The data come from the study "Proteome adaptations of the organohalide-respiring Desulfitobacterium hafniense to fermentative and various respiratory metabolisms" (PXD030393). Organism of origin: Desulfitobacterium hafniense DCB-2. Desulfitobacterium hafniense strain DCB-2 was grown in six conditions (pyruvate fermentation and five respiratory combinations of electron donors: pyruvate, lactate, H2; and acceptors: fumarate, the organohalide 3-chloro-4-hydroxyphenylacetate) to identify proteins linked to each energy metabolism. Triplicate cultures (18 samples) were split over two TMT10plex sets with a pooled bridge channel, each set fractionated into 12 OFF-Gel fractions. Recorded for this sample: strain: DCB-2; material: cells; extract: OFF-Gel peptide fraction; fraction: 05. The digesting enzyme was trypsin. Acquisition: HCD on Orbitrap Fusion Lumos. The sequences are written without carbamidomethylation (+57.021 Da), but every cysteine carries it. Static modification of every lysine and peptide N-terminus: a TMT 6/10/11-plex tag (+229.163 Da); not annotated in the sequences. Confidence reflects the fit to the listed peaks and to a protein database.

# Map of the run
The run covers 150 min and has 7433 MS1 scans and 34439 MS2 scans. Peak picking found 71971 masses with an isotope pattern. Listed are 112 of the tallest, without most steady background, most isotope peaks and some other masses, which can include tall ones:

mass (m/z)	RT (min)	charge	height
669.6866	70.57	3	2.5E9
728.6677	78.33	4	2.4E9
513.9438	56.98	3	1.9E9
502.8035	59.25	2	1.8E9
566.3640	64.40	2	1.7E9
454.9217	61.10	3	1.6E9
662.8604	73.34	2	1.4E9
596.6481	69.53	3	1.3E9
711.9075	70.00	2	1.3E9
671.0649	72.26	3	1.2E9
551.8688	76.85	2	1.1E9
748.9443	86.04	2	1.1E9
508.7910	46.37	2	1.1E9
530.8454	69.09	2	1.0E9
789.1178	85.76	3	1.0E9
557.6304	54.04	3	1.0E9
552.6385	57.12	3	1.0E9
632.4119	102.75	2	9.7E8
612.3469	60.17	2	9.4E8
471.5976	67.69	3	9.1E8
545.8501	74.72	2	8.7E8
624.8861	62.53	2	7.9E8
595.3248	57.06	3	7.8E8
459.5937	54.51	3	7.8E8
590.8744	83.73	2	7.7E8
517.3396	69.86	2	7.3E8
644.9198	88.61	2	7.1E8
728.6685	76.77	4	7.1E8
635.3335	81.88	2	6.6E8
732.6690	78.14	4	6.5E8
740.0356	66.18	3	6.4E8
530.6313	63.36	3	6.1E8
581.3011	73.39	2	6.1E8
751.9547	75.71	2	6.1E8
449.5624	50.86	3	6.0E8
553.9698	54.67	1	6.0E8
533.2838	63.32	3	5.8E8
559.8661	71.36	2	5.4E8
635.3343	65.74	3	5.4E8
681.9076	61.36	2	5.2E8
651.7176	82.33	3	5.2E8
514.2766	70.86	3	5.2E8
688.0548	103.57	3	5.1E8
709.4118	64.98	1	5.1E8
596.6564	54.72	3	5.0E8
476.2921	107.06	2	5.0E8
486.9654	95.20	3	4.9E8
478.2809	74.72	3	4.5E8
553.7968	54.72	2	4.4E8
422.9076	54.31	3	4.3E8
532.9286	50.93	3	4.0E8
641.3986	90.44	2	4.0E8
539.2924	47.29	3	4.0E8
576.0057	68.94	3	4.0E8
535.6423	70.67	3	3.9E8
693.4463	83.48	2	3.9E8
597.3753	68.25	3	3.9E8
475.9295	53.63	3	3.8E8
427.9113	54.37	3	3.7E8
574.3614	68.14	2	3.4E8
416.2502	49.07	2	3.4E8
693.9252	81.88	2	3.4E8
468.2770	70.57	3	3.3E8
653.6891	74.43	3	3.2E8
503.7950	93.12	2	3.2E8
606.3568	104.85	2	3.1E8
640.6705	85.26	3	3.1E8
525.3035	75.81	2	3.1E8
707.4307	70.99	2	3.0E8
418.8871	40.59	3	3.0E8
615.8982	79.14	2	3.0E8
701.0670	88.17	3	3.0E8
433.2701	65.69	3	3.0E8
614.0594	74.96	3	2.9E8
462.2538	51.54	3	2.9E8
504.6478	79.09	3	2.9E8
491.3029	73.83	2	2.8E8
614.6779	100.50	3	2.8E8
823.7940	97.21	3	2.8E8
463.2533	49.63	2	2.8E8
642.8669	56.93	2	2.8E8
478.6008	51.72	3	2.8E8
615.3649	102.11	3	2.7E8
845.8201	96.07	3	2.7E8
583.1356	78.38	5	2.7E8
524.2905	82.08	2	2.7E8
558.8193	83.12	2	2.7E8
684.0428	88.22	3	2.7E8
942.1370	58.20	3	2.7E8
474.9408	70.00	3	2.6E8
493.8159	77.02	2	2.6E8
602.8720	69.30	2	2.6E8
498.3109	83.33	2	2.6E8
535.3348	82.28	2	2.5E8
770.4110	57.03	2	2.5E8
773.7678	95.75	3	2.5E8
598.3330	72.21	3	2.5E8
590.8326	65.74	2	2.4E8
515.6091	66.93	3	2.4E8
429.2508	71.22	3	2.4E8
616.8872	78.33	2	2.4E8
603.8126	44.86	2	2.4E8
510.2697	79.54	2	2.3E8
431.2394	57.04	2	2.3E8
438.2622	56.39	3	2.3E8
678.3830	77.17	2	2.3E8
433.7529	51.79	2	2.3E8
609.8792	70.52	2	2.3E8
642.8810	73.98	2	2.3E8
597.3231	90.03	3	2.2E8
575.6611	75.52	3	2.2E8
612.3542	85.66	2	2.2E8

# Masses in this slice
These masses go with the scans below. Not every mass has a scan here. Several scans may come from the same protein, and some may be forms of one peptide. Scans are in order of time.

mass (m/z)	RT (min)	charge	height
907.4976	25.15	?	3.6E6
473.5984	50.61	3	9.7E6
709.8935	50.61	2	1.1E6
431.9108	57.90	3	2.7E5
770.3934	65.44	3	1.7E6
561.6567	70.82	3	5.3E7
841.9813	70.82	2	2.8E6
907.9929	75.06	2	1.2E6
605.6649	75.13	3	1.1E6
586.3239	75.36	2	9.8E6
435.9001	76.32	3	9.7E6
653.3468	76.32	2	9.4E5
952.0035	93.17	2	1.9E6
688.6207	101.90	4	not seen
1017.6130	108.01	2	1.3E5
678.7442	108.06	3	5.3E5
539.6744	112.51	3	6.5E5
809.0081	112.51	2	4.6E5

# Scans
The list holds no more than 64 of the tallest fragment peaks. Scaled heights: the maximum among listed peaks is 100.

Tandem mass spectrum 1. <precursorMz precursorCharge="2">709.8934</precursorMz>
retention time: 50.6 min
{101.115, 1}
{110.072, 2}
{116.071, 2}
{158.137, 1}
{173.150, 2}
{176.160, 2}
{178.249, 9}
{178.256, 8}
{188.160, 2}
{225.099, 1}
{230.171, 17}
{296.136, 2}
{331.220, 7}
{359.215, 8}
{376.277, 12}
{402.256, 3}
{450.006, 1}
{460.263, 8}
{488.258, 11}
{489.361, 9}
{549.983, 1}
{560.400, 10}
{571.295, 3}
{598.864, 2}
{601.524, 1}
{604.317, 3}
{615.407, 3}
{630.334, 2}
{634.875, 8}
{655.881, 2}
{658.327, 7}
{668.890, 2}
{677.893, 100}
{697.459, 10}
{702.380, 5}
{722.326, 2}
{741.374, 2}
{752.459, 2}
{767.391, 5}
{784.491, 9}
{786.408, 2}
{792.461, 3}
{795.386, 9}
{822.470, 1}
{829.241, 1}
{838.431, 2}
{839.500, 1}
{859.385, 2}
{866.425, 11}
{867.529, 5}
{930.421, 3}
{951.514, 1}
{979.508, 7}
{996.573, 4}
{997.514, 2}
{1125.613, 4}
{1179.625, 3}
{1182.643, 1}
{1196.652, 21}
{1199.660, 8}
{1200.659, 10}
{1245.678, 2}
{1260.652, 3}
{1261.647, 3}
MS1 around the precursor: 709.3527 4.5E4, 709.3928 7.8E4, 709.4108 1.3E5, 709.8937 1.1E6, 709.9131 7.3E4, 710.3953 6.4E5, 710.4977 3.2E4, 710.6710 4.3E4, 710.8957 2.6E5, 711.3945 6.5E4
Assigned peaks: 110.072 (imm H) | 230.171 (cleaved tag) | 296.136 (internal-SHA) | 331.220 (a1) | 359.215 (b1) | 376.277 (y1) | 460.263 (a2) | 488.258 (b2) | 489.361 (y2) | 560.400 (y3) | 571.295 (b3-CH4SO) | 658.327 (b4-CH4SO) | 677.893 (p-CH4SO++) | 697.459 (y4) | 722.326 (b4) | 784.491 (y5) | 795.386 (b5-CH4SO) | 859.385 (b5) | 866.425 (b6-CH4SO) | 867.529 (y6-CH4SO) | 930.421 (b6) | 979.508 (b7-CH4SO) | 996.573 (y7-CH4SO)
Top candidate: EEM[Oxidation]SHALK, probability 99%
From: Recombinase RmuC (Dhaf_3231, B8G1J7)

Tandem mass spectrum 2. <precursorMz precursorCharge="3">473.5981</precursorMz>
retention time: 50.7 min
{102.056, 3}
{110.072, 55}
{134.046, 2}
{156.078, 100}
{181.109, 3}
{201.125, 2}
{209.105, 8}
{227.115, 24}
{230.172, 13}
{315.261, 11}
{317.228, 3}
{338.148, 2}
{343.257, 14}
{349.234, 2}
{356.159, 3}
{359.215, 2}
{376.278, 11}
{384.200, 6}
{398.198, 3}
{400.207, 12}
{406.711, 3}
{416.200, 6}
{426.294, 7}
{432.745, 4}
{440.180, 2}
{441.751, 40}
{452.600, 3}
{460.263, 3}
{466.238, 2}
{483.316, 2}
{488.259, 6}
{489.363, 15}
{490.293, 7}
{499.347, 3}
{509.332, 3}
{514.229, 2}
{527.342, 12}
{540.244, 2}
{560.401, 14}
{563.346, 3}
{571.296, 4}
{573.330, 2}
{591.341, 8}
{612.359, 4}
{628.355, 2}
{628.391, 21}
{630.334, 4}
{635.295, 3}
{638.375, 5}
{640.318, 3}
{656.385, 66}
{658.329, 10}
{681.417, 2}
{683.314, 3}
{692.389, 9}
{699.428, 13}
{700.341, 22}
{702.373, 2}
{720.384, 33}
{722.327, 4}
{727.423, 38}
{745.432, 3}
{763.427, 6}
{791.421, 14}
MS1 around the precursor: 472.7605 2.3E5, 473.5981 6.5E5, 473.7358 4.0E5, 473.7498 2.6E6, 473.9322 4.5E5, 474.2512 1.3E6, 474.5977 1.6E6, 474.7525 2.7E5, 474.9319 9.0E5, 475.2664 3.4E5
The same neutral mass as scan 1, at another charge and at about the same time. Recurring here: that scan's b1, b2, b4, y1, y2 and y3.
Assigned peaks: 102.056 (imm E) | 110.072 (imm H) | 230.172 (cleaved tag) | 349.234 (y4++) | 359.215 (b1) | 376.278 (y1) | 460.263 (a2) | 488.259 (b2) | 489.363 (y2) | 560.401 (y3) | 571.296 (b3-CH4SO) | 635.295 (b3) | 658.329 (b4-CH4SO) | 722.327 (b4)
Top candidate: EEM[Oxidation]SHALK, probability 99%
From: Recombinase RmuC (Dhaf_3231, B8G1J7)

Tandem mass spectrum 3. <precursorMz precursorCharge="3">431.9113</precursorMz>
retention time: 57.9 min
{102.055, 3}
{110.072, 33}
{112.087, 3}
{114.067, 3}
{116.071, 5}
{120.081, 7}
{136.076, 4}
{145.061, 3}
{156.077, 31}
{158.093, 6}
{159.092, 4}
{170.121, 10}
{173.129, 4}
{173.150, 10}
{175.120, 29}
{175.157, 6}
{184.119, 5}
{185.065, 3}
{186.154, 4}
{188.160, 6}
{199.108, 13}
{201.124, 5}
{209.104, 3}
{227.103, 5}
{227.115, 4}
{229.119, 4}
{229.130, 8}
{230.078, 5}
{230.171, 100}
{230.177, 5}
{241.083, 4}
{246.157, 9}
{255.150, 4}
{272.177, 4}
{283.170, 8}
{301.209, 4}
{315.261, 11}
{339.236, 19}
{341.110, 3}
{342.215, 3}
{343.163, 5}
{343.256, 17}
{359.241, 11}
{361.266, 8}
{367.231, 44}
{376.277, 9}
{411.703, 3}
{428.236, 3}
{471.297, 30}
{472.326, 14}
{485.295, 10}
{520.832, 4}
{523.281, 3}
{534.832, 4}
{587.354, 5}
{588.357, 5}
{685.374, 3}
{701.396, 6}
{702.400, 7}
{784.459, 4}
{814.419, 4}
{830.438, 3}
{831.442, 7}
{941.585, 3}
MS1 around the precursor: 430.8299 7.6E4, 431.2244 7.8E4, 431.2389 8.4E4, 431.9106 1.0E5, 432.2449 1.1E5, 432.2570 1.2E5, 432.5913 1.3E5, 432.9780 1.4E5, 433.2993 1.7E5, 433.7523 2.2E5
Assigned peaks: 102.055 (imm E) | 110.072 (imm H) | 112.087 (imm R-NH3) | 158.093 (y1-NH3) | 175.120 (y1) | 184.119 (b1++) | 229.130 (y2-NH3) | 230.171 (cleaved tag) | 246.157 (y2) | 339.236 (a1) | 342.215 (y3-NH3) | 343.163 (internal-NDL) | 359.241 (y3) | 367.231 (b1) | 411.703 (b5++) | 472.326 (y4) | 587.354 (y5) | 701.396 (y6) | 830.438 (y7)
Top candidate: HPENDLLAR, probability 99%
From: Beta-lactamase domain protein (Dhaf_3308, B8G2H6)

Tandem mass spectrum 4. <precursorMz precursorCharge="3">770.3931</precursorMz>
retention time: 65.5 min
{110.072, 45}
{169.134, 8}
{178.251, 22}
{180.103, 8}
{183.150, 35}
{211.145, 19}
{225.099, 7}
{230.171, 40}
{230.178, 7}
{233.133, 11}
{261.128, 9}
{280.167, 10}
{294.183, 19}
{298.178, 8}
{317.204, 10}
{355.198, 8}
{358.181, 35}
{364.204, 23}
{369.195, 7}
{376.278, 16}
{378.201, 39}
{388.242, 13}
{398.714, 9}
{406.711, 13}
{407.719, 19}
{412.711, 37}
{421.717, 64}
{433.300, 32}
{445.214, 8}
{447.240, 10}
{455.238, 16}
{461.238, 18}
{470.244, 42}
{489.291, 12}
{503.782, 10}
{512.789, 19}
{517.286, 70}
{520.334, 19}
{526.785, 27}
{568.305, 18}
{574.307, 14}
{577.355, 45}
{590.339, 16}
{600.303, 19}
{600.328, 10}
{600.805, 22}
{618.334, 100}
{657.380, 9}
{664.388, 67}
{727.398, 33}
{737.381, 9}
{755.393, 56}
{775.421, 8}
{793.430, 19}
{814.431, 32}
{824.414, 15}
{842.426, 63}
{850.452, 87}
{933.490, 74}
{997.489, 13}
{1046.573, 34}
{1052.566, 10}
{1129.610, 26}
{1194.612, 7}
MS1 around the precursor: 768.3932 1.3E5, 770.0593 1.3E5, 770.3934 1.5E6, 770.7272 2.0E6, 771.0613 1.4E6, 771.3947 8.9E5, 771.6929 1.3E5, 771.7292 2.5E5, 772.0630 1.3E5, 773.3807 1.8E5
Assigned peaks: 110.072 (imm H) | 183.150 (internal-PI-CO) | 211.145 (internal-PI) | 225.099 (internal-HS) | 230.171 (cleaved tag) | 233.133 (internal-IM[Oxidation]-CO) | 261.128 (internal-IM[Oxidation]) | 280.167 (internal-SPI-H2O) | 298.178 (internal-SPI) | 317.204 (b1) | 358.181 (internal-PIM[Oxidation]) | 369.195 (b5-H2O++) | 376.278 (y1) | 378.201 (b5++) | 388.242 (b2) | 412.711 (b6-H2O++) | 421.717 (b6++) | 433.300 (y2) | 445.214 (internal-SPIM[Oxidation]) | 461.238 (b7-H2O++) | 470.244 (b7++) | 489.291 (a3) | 517.286 (b3) | 520.334 (y3) | 526.785 (b8++) | 577.355 (y4) | 590.339 (a4) | 600.303 (b9++) | 600.328 (b4-H2O) | 600.805 (b9++ isotope) | 618.334 (b4) | 664.388 (y5) | 727.398 (a5) | 737.381 (b5-H2O) | 755.393 (b5) | 775.421 (y6-H2O) | 793.430 (y6) | 814.431 (a6) | 824.414 (b6-H2O) | 842.426 (b6) | 850.452 (y7) | 933.490 (y8-CH4SO) | 997.489 (y8) | 1046.573 (y9-CH4SO) | 1052.566 (b8)
Top candidate: SAETHSPIM[Oxidation]IM[Oxidation]GESGSGK, probability 99%
From: PAS modulated sigma54 specific transcriptional regulator, Fis family (Dhaf_2971, B8FYS1)

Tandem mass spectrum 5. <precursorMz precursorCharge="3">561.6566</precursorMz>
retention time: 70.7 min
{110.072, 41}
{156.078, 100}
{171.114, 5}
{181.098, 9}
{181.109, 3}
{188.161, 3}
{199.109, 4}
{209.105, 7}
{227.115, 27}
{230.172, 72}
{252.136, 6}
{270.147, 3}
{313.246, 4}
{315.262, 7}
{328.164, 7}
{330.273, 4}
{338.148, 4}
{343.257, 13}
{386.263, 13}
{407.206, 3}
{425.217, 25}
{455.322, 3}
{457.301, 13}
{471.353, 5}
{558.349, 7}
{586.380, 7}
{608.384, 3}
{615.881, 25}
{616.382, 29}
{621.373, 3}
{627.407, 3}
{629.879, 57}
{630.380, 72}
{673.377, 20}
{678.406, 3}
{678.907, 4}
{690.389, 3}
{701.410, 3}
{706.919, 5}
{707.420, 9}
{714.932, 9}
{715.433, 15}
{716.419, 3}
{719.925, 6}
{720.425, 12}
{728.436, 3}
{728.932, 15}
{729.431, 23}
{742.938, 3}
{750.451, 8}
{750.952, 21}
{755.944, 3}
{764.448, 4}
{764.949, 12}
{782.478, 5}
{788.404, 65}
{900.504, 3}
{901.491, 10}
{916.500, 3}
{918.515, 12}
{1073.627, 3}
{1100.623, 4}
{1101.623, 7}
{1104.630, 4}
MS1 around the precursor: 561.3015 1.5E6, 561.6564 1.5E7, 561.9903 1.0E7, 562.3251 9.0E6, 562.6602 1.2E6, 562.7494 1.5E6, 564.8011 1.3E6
Assigned peaks: 110.072 (imm H) | 156.078 (y1) | 171.114 (internal-PT-CO) | 181.098 (internal-PT-H2O) | 199.109 (internal-PT) | 209.105 (y2-H2O) | 227.115 (y2) | 230.172 (cleaved tag) | 252.136 (internal-PTA-H2O) | 270.147 (internal-PTA) | 315.262 (a1) | 328.164 (y3) | 343.257 (b1) | 407.206 (y4-H2O) | 425.217 (y4) | 455.322 (internal-KP) | 457.301 (b2) | 471.353 (internal-IK) | 558.349 (b3) | 586.380 (internal-DIK) | 627.407 (internal-KPTA) | 629.879 (b7++) | 630.380 (b7++ isotope) | 673.377 (b4) | 678.406 (b8++) | 678.907 (b8++ isotope) | 701.410 (internal-DDIK) | 719.925 (b9-H2O++) | 728.932 (b9++) | 729.431 (b9++ isotope) | 764.448 (b10++) | 782.478 (y5) | 788.404 (b5) | 901.491 (b6)
Top candidate: LNTDDIKPTAH, probability 99%
From: Aspartyl/glutamyl-tRNA(Asn/Gln) amidotransferase subunit C (gatC, B8FP45)

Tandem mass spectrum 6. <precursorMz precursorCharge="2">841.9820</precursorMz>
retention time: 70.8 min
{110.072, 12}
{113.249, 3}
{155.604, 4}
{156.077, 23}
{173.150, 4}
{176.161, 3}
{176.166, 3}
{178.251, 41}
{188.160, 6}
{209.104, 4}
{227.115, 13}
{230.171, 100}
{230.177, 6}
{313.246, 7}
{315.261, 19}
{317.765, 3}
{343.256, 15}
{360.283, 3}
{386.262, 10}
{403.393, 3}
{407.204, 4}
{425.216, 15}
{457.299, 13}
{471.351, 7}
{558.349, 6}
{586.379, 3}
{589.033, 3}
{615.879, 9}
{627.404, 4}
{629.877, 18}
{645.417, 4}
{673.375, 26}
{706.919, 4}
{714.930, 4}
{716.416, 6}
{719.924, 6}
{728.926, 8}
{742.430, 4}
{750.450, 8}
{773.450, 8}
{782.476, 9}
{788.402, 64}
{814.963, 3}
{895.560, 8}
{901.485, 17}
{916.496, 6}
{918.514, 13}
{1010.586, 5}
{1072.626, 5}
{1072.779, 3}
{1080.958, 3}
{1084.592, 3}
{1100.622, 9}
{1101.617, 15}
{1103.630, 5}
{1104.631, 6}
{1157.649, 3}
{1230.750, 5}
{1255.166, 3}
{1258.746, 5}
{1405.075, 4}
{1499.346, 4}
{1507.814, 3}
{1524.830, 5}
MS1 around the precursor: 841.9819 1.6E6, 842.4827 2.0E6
Same neutral mass as scan 5, at another charge and at about the same time. Shared peaks include that scan's b5, b6, b7++, b9++, y1, y2, y4 and y5.
Assigned peaks: 110.072 (imm H) | 156.077 (y1) | 209.104 (y2-H2O) | 227.115 (y2) | 230.171 (cleaved tag) | 315.261 (a1) | 343.256 (b1) | 407.204 (y4-H2O) | 425.216 (y4) | 457.299 (b2) | 471.351 (internal-IK) | 558.349 (b3) | 586.379 (internal-DIK) | 627.404 (internal-KPTA) | 629.877 (b7++) | 673.375 (b4) | 719.924 (b9-H2O++) | 728.926 (b9++) | 782.476 (y5) | 788.402 (b5) | 895.560 (y6) | 901.485 (b6) | 1010.586 (y7) | 1230.750 (a7) | 1258.746 (b7)
Top candidate: LNTDDIKPTAH, probability 99%
From: Aspartyl/glutamyl-tRNA(Asn/Gln) amidotransferase subunit C (gatC, B8FP45)

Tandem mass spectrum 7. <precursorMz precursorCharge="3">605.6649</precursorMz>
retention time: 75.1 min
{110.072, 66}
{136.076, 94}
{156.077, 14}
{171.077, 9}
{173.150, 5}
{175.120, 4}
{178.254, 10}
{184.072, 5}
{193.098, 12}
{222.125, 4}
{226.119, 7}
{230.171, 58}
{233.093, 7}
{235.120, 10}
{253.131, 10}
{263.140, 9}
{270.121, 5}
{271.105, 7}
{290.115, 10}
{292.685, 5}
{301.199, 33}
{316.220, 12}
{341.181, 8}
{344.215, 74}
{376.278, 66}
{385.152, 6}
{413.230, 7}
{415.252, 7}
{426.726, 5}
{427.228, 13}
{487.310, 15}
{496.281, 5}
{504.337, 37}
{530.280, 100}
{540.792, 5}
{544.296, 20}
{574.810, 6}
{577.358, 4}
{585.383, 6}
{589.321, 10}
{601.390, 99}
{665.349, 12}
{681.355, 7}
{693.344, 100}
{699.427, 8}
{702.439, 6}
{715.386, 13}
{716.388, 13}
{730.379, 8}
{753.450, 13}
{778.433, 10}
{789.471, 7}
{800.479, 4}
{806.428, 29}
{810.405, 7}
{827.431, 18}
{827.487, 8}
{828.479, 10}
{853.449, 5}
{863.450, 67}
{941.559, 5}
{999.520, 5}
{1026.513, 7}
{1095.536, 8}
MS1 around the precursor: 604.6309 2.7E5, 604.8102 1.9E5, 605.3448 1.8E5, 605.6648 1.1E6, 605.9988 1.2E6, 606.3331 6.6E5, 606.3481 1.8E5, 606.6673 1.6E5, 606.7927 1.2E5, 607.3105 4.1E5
Assigned peaks: 136.076 (imm Y) | 226.119 (internal-PQ) | 230.171 (cleaved tag) | 292.685 (y3-NH3++) | 301.199 (y3++) | 316.220 (a1) | 344.215 (b1) | 376.278 (y1) | 415.252 (b2) | 487.310 (y2-NH3) | 496.281 (y7-H2O++) | 504.337 (y2) | 530.280 (b3) | 601.390 (y3) | 665.349 (a4) | 693.344 (b4) | 702.439 (y4) | 778.433 (a5) | 789.471 (y5) | 806.428 (b5) | 863.450 (b6) | 1026.513 (b7) | 1095.536 (b8-H2O)
Top candidate: NADYIGYSTPQK, probability 99%
From: Extracellular solute-binding protein family 1 (Dhaf_2583, B8FVA1)

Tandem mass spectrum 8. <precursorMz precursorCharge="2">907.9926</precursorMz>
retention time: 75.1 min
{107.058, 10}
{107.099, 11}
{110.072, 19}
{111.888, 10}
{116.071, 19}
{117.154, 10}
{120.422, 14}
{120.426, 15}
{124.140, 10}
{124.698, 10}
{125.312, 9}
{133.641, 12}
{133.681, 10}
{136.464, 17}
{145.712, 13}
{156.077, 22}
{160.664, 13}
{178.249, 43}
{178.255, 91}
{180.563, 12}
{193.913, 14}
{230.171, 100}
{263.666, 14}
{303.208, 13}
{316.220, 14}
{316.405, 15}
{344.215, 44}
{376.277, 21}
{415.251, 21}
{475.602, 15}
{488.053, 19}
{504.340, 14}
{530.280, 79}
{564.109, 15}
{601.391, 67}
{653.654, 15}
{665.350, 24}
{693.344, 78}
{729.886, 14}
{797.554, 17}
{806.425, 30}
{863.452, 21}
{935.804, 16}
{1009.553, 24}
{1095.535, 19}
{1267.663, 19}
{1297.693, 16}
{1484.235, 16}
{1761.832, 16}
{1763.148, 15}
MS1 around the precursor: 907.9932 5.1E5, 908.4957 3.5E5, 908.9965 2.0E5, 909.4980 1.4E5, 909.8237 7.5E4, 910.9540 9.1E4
Same neutral mass as scan 7, in a different charge state and at about the same time. Shared peaks include scan 7's b2, b3, b4, b5, b6, y1, y2 and y3.
Assigned peaks: 230.171 (cleaved tag) | 316.220 (a1) | 344.215 (b1) | 376.277 (y1) | 415.251 (b2) | 504.340 (y2) | 530.280 (b3) | 601.391 (y3) | 665.350 (a4) | 693.344 (b4) | 806.425 (b5) | 863.452 (b6) | 1009.553 (y7) | 1095.535 (b8-H2O)
Top candidate: NADYIGYSTPQK, probability 99%
From: Extracellular solute-binding protein family 1 (Dhaf_2583, B8FVA1)

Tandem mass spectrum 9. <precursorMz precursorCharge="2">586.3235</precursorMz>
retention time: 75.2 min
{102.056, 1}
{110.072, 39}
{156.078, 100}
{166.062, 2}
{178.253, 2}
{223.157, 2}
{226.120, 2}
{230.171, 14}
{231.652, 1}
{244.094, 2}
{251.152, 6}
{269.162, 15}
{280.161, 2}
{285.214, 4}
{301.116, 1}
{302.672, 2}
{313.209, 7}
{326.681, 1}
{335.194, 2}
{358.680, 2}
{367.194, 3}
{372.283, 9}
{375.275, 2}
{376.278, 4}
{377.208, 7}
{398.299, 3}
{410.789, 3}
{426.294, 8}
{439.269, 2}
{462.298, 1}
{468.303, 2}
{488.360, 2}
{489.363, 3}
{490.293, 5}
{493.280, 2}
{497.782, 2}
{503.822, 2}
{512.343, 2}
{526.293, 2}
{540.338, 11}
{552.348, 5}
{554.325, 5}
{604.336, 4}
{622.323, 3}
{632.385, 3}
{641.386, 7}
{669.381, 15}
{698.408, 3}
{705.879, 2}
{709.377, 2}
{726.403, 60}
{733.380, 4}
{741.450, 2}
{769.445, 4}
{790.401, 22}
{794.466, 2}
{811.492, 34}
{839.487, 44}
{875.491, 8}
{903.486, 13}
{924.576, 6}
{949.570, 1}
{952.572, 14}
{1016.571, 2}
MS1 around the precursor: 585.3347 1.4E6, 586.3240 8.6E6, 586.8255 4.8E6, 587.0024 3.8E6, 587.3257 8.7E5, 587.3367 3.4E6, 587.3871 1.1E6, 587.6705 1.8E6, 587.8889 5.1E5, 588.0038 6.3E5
Assigned peaks: 102.056 (imm E) | 110.072 (imm H) | 156.078 (y1) | 230.171 (cleaved tag) | 251.152 (y2-H2O) | 269.162 (y2) | 301.116 (internal-NEG) | 377.208 (b1) | 426.294 (b2-CH4SO) | 439.269 (y4) | 462.298 (a2) | 490.293 (b2) | 540.338 (b3-CH4SO) | 554.325 (p-CH4SO++) | 604.336 (b3) | 669.381 (b4-CH4SO) | 726.403 (b5-CH4SO) | 733.380 (b4) | 790.401 (b5) | 839.487 (b6-CH4SO) | 875.491 (a6) | 903.486 (b6) | 952.572 (b7-CH4SO) | 1016.571 (b7)
Top candidate: M[Oxidation]INEGLLH, probability 99%
From: Extracellular solute-binding protein family 1 (Dhaf_2583, B8FVA1)

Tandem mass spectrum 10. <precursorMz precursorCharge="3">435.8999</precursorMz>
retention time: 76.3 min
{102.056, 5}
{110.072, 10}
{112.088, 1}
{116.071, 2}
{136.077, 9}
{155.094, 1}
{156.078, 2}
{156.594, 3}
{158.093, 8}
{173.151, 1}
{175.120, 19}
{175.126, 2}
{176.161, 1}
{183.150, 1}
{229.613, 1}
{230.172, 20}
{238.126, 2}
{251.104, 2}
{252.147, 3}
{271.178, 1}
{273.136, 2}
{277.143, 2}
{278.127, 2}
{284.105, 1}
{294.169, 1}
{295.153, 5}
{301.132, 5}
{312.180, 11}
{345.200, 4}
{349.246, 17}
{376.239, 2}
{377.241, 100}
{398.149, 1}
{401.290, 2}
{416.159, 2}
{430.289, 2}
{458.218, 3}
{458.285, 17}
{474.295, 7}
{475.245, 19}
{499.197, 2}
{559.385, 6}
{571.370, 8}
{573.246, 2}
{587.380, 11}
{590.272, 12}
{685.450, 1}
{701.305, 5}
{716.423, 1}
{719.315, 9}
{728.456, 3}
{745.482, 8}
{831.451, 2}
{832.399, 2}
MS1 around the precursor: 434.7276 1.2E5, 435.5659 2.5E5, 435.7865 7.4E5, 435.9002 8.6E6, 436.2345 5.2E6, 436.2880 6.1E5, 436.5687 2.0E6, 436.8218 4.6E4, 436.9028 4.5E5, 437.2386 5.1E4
Assigned peaks: 102.056 (imm E) | 110.072 (imm H) | 112.088 (imm R-NH3) | 136.077 (imm Y) | 156.594 (y2++) | 158.093 (y1-NH3) | 175.120 (y1) | 229.613 (y3-NH3++) | 230.172 (cleaved tag) | 238.126 (y3++) | 273.136 (internal-YH-CO) | 294.169 (y2-H2O) | 295.153 (y2-NH3) | 301.132 (internal-YH) | 312.180 (y2) | 349.246 (a1) | 377.241 (b1) | 416.159 (internal-DYH) | 458.218 (y3-NH3) | 474.295 (b2) | 475.245 (y3) | 559.385 (a3) | 573.246 (y4-NH3) | 587.380 (b3) | 590.272 (y4) | 701.305 (y5-H2O) | 716.423 (b4) | 719.315 (y5) | 831.451 (b5) | 832.399 (y6)
Top candidate: FPLEDYHR, probability 99%
From: Recombinase RmuC (Dhaf_3231, B8G1J7)

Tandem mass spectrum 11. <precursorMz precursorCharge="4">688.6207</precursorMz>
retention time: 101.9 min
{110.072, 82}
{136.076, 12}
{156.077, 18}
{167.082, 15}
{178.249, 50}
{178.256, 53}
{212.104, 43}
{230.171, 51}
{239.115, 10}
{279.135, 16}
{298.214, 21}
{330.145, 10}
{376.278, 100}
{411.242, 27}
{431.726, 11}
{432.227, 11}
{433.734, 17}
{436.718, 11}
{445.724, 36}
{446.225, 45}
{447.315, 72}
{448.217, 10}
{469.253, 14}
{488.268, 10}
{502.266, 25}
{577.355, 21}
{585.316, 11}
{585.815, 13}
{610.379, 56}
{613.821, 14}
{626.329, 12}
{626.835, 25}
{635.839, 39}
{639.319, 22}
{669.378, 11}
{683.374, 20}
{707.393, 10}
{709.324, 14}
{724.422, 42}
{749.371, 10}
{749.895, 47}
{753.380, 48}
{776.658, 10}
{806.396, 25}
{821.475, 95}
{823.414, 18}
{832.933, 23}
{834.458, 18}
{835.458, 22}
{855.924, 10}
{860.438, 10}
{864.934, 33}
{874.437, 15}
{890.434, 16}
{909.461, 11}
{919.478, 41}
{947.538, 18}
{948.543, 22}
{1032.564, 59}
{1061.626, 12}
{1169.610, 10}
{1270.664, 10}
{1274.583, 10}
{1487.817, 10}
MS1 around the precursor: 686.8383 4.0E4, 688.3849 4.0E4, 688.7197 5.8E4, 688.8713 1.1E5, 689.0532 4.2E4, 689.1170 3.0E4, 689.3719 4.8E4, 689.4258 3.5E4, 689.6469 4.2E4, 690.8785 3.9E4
Assigned peaks: 110.072 (imm H) | 136.076 (imm Y) | 212.104 (internal-PN) | 230.171 (cleaved tag) | 239.115 (internal-HT) | 376.278 (y1) | 411.242 (y5++) | 447.315 (y2) | 585.316 (b8++) | 585.815 (b8++ isotope) | 610.379 (y3) | 626.835 (b9-H2O++) | 635.839 (b9++) | 683.374 (b10-H2O++) | 707.393 (y4-NH3) | 724.422 (y4) | 749.371 (b4) | 749.895 (b11++) | 806.396 (b5) | 821.475 (y5) | 823.414 (b12++) | 864.934 (b13-H2O++) | 909.461 (b14++) | 919.478 (b6) | 1032.564 (b7) | 1270.664 (b9)
Top candidate: M[Dioxidation]INEGLLHTIDM[Oxidation]TAIPNYAK, probability 90%
From: Extracellular solute-binding protein family 1 (Dhaf_2583, B8FVA1)

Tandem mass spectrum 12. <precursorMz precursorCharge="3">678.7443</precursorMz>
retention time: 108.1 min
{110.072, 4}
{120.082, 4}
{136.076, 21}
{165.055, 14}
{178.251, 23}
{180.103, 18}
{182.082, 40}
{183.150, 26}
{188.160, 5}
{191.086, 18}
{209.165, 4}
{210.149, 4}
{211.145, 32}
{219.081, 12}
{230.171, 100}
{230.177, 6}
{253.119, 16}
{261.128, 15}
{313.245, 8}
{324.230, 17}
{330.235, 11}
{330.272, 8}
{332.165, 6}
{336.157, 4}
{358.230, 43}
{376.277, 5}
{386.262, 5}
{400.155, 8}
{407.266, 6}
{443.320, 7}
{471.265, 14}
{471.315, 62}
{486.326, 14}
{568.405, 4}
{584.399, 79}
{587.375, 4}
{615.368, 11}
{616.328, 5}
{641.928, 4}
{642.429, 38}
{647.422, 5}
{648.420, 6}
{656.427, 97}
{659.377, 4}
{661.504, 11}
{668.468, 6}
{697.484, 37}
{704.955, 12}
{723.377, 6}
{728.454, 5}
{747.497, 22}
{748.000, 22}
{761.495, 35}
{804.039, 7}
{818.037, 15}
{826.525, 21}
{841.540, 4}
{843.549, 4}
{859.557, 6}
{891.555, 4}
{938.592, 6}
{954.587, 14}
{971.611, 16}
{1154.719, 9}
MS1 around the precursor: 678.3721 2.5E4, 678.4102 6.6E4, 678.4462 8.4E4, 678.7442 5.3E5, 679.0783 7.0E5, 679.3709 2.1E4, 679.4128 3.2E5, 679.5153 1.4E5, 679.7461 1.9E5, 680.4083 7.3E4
Assigned peaks: 136.076 (imm Y) | 182.082 (y1) | 183.150 (internal-PL-CO) | 191.086 (internal-M[Oxidation]A-CO) | 211.145 (internal-PL) | 219.081 (internal-M[Oxidation]A) | 230.171 (cleaved tag) | 253.119 (y2) | 261.128 (internal-LM[Oxidation]) | 324.230 (internal-PLL) | 330.235 (a1) | 332.165 (internal-LM[Oxidation]A) | 336.157 (y3-CH4SO) | 358.230 (b1) | 400.155 (y3) | 443.320 (a2) | 471.265 (internal-PLLM[Oxidation]) | 471.315 (b2) | 486.326 (internal-QK) | 568.405 (internal-KPL) | 584.399 (b3) | 615.368 (internal-EQK) | 647.422 (b7-H2O++) | 656.427 (b7++) | 659.377 (y6-CH4SO) | 697.484 (b4) | 704.955 (b8++) | 723.377 (y6) | 728.454 (internal-IEQK) | 761.495 (b9++) | 818.037 (b10++) | 826.525 (b5) | 891.555 (b11++) | 954.587 (b6)
Top candidate: QLLIEQKPLLM[Oxidation]AY, probability 99%
From: Extracellular solute-binding protein family 1 (Dhaf_2583, B8FVA1)

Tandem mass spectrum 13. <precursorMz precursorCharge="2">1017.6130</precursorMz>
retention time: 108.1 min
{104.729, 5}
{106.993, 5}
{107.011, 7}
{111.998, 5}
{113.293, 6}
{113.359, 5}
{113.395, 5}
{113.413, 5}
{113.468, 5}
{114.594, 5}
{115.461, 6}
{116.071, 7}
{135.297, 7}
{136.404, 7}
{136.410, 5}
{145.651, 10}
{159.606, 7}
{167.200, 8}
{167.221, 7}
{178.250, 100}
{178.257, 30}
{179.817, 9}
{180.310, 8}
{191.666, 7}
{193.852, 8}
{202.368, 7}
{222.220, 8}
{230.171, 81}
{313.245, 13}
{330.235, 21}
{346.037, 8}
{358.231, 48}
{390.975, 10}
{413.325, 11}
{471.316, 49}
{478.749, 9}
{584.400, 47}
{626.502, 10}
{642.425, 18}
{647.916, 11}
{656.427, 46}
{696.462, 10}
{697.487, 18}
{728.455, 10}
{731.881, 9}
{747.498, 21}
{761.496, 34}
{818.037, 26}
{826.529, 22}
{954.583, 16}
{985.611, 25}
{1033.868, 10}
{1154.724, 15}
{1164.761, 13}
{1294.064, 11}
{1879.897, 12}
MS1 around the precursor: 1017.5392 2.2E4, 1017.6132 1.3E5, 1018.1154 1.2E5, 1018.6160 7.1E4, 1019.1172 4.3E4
Same neutral mass as scan 12, at another charge and at about the same time. The peaks in common include scan 12's b2, b3, b4, b5, b6, b7++, b9++ and b10++.
Assigned peaks: 230.171 (cleaved tag) | 330.235 (a1) | 358.231 (b1) | 471.316 (b2) | 584.400 (b3) | 647.916 (b7-NH3++) | 656.427 (b7++) | 696.462 (internal-QKPL) | 697.487 (b4) | 728.455 (internal-IEQK) | 761.496 (b9++) | 818.037 (b10++) | 826.529 (b5) | 954.583 (b6) | 985.611 (p-CH4SO++)
Top candidate: QLLIEQKPLLM[Oxidation]AY, probability 99%
From: Extracellular solute-binding protein family 1 (Dhaf_2583, B8FVA1)

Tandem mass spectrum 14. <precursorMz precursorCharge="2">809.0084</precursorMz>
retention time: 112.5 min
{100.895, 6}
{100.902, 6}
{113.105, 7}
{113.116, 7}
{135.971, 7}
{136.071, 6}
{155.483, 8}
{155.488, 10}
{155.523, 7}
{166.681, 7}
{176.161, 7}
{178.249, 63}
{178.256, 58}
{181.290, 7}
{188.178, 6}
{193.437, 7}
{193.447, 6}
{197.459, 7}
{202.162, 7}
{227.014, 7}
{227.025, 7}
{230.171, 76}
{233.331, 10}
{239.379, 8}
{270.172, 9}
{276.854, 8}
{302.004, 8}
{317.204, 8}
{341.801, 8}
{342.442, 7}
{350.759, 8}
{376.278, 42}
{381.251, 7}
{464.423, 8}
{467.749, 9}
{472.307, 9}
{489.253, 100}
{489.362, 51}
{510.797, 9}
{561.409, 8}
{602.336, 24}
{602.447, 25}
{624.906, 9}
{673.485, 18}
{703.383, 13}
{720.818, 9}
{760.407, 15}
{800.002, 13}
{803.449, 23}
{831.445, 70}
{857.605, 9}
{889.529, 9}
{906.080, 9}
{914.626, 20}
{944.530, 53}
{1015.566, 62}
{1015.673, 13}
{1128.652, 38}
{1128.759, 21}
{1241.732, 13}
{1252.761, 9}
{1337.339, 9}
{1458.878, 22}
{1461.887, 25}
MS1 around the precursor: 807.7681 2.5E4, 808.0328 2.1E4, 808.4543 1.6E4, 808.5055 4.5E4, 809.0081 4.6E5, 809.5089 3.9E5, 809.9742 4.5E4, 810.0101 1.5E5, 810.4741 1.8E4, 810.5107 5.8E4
Assigned peaks: 230.171 (cleaved tag) | 317.204 (b1) | 376.278 (y1) | 489.253 (b3) | 489.362 (y2) | 602.336 (b4) | 602.447 (y3) | 673.485 (y4) | 703.383 (b5) | 760.407 (b6) | 800.002 (p-H2O++) | 803.449 (a7) | 831.445 (b7) | 857.605 (y6) | 914.626 (y7) | 944.530 (b8) | 1015.566 (b9) | 1015.673 (y8) | 1128.652 (b10) | 1128.759 (y9) | 1241.732 (b11)
Top candidate: SGDLTGALALLK, probability 99%
From: DNA primase (dnaG, B8FTY2)

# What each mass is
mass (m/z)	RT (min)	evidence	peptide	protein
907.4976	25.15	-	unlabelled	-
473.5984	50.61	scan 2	EEM[Oxidation]SHALK	Recombinase RmuC (B8G1J7)
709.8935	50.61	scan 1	EEM[Oxidation]SHALK	Recombinase RmuC (B8G1J7)
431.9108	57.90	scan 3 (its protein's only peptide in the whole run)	HPENDLLAR	Beta-lactamase domain protein (B8G2H6) (rests on one peptide)
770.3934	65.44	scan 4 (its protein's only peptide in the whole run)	SAETHSPIM[Oxidation]IM[Oxidation]GESGSGK	PAS modulated sigma54 specific transcriptional regulator, Fis family (B8FYS1) (rests on one peptide)
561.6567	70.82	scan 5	LNTDDIKPTAH	gatC
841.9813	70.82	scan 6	LNTDDIKPTAH	gatC
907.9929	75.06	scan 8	NADYIGYSTPQK	Extracellular solute-binding protein family 1 (B8FVA1)
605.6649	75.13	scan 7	NADYIGYSTPQK	Extracellular solute-binding protein family 1 (B8FVA1)
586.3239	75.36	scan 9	M[Oxidation]INEGLLH	Extracellular solute-binding protein family 1 (B8FVA1)
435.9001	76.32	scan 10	FPLEDYHR	Recombinase RmuC (B8G1J7)
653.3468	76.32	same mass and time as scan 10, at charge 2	FPLEDYHR	Recombinase RmuC (B8G1J7)
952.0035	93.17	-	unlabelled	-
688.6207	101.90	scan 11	M[Dioxidation]INEGLLHTIDM[Oxidation]TAIPNYAK	Extracellular solute-binding protein family 1 (B8FVA1)
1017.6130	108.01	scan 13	QLLIEQKPLLM[Oxidation]AY	Extracellular solute-binding protein family 1 (B8FVA1)
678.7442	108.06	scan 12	QLLIEQKPLLM[Oxidation]AY	Extracellular solute-binding protein family 1 (B8FVA1)
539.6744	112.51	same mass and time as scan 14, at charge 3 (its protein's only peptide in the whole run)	SGDLTGALALLK	dnaG (rests on one peptide)
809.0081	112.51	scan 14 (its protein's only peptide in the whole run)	SGDLTGALALLK	dnaG (rests on one peptide)

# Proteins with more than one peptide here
- Scans 1, 2 and 10: 2 peptides of Recombinase RmuC (Dhaf_3231, B8G1J7). These scans cover residues 83-90 and 270-277 of its 449 residues.
- Scans 7, 8, 9, 11, 12 and 13: 4 peptides of Extracellular solute-binding protein family 1 (Dhaf_2583, B8FVA1). These scans cover residues 93-112, 199-211 and 289-300 of its 349 residues.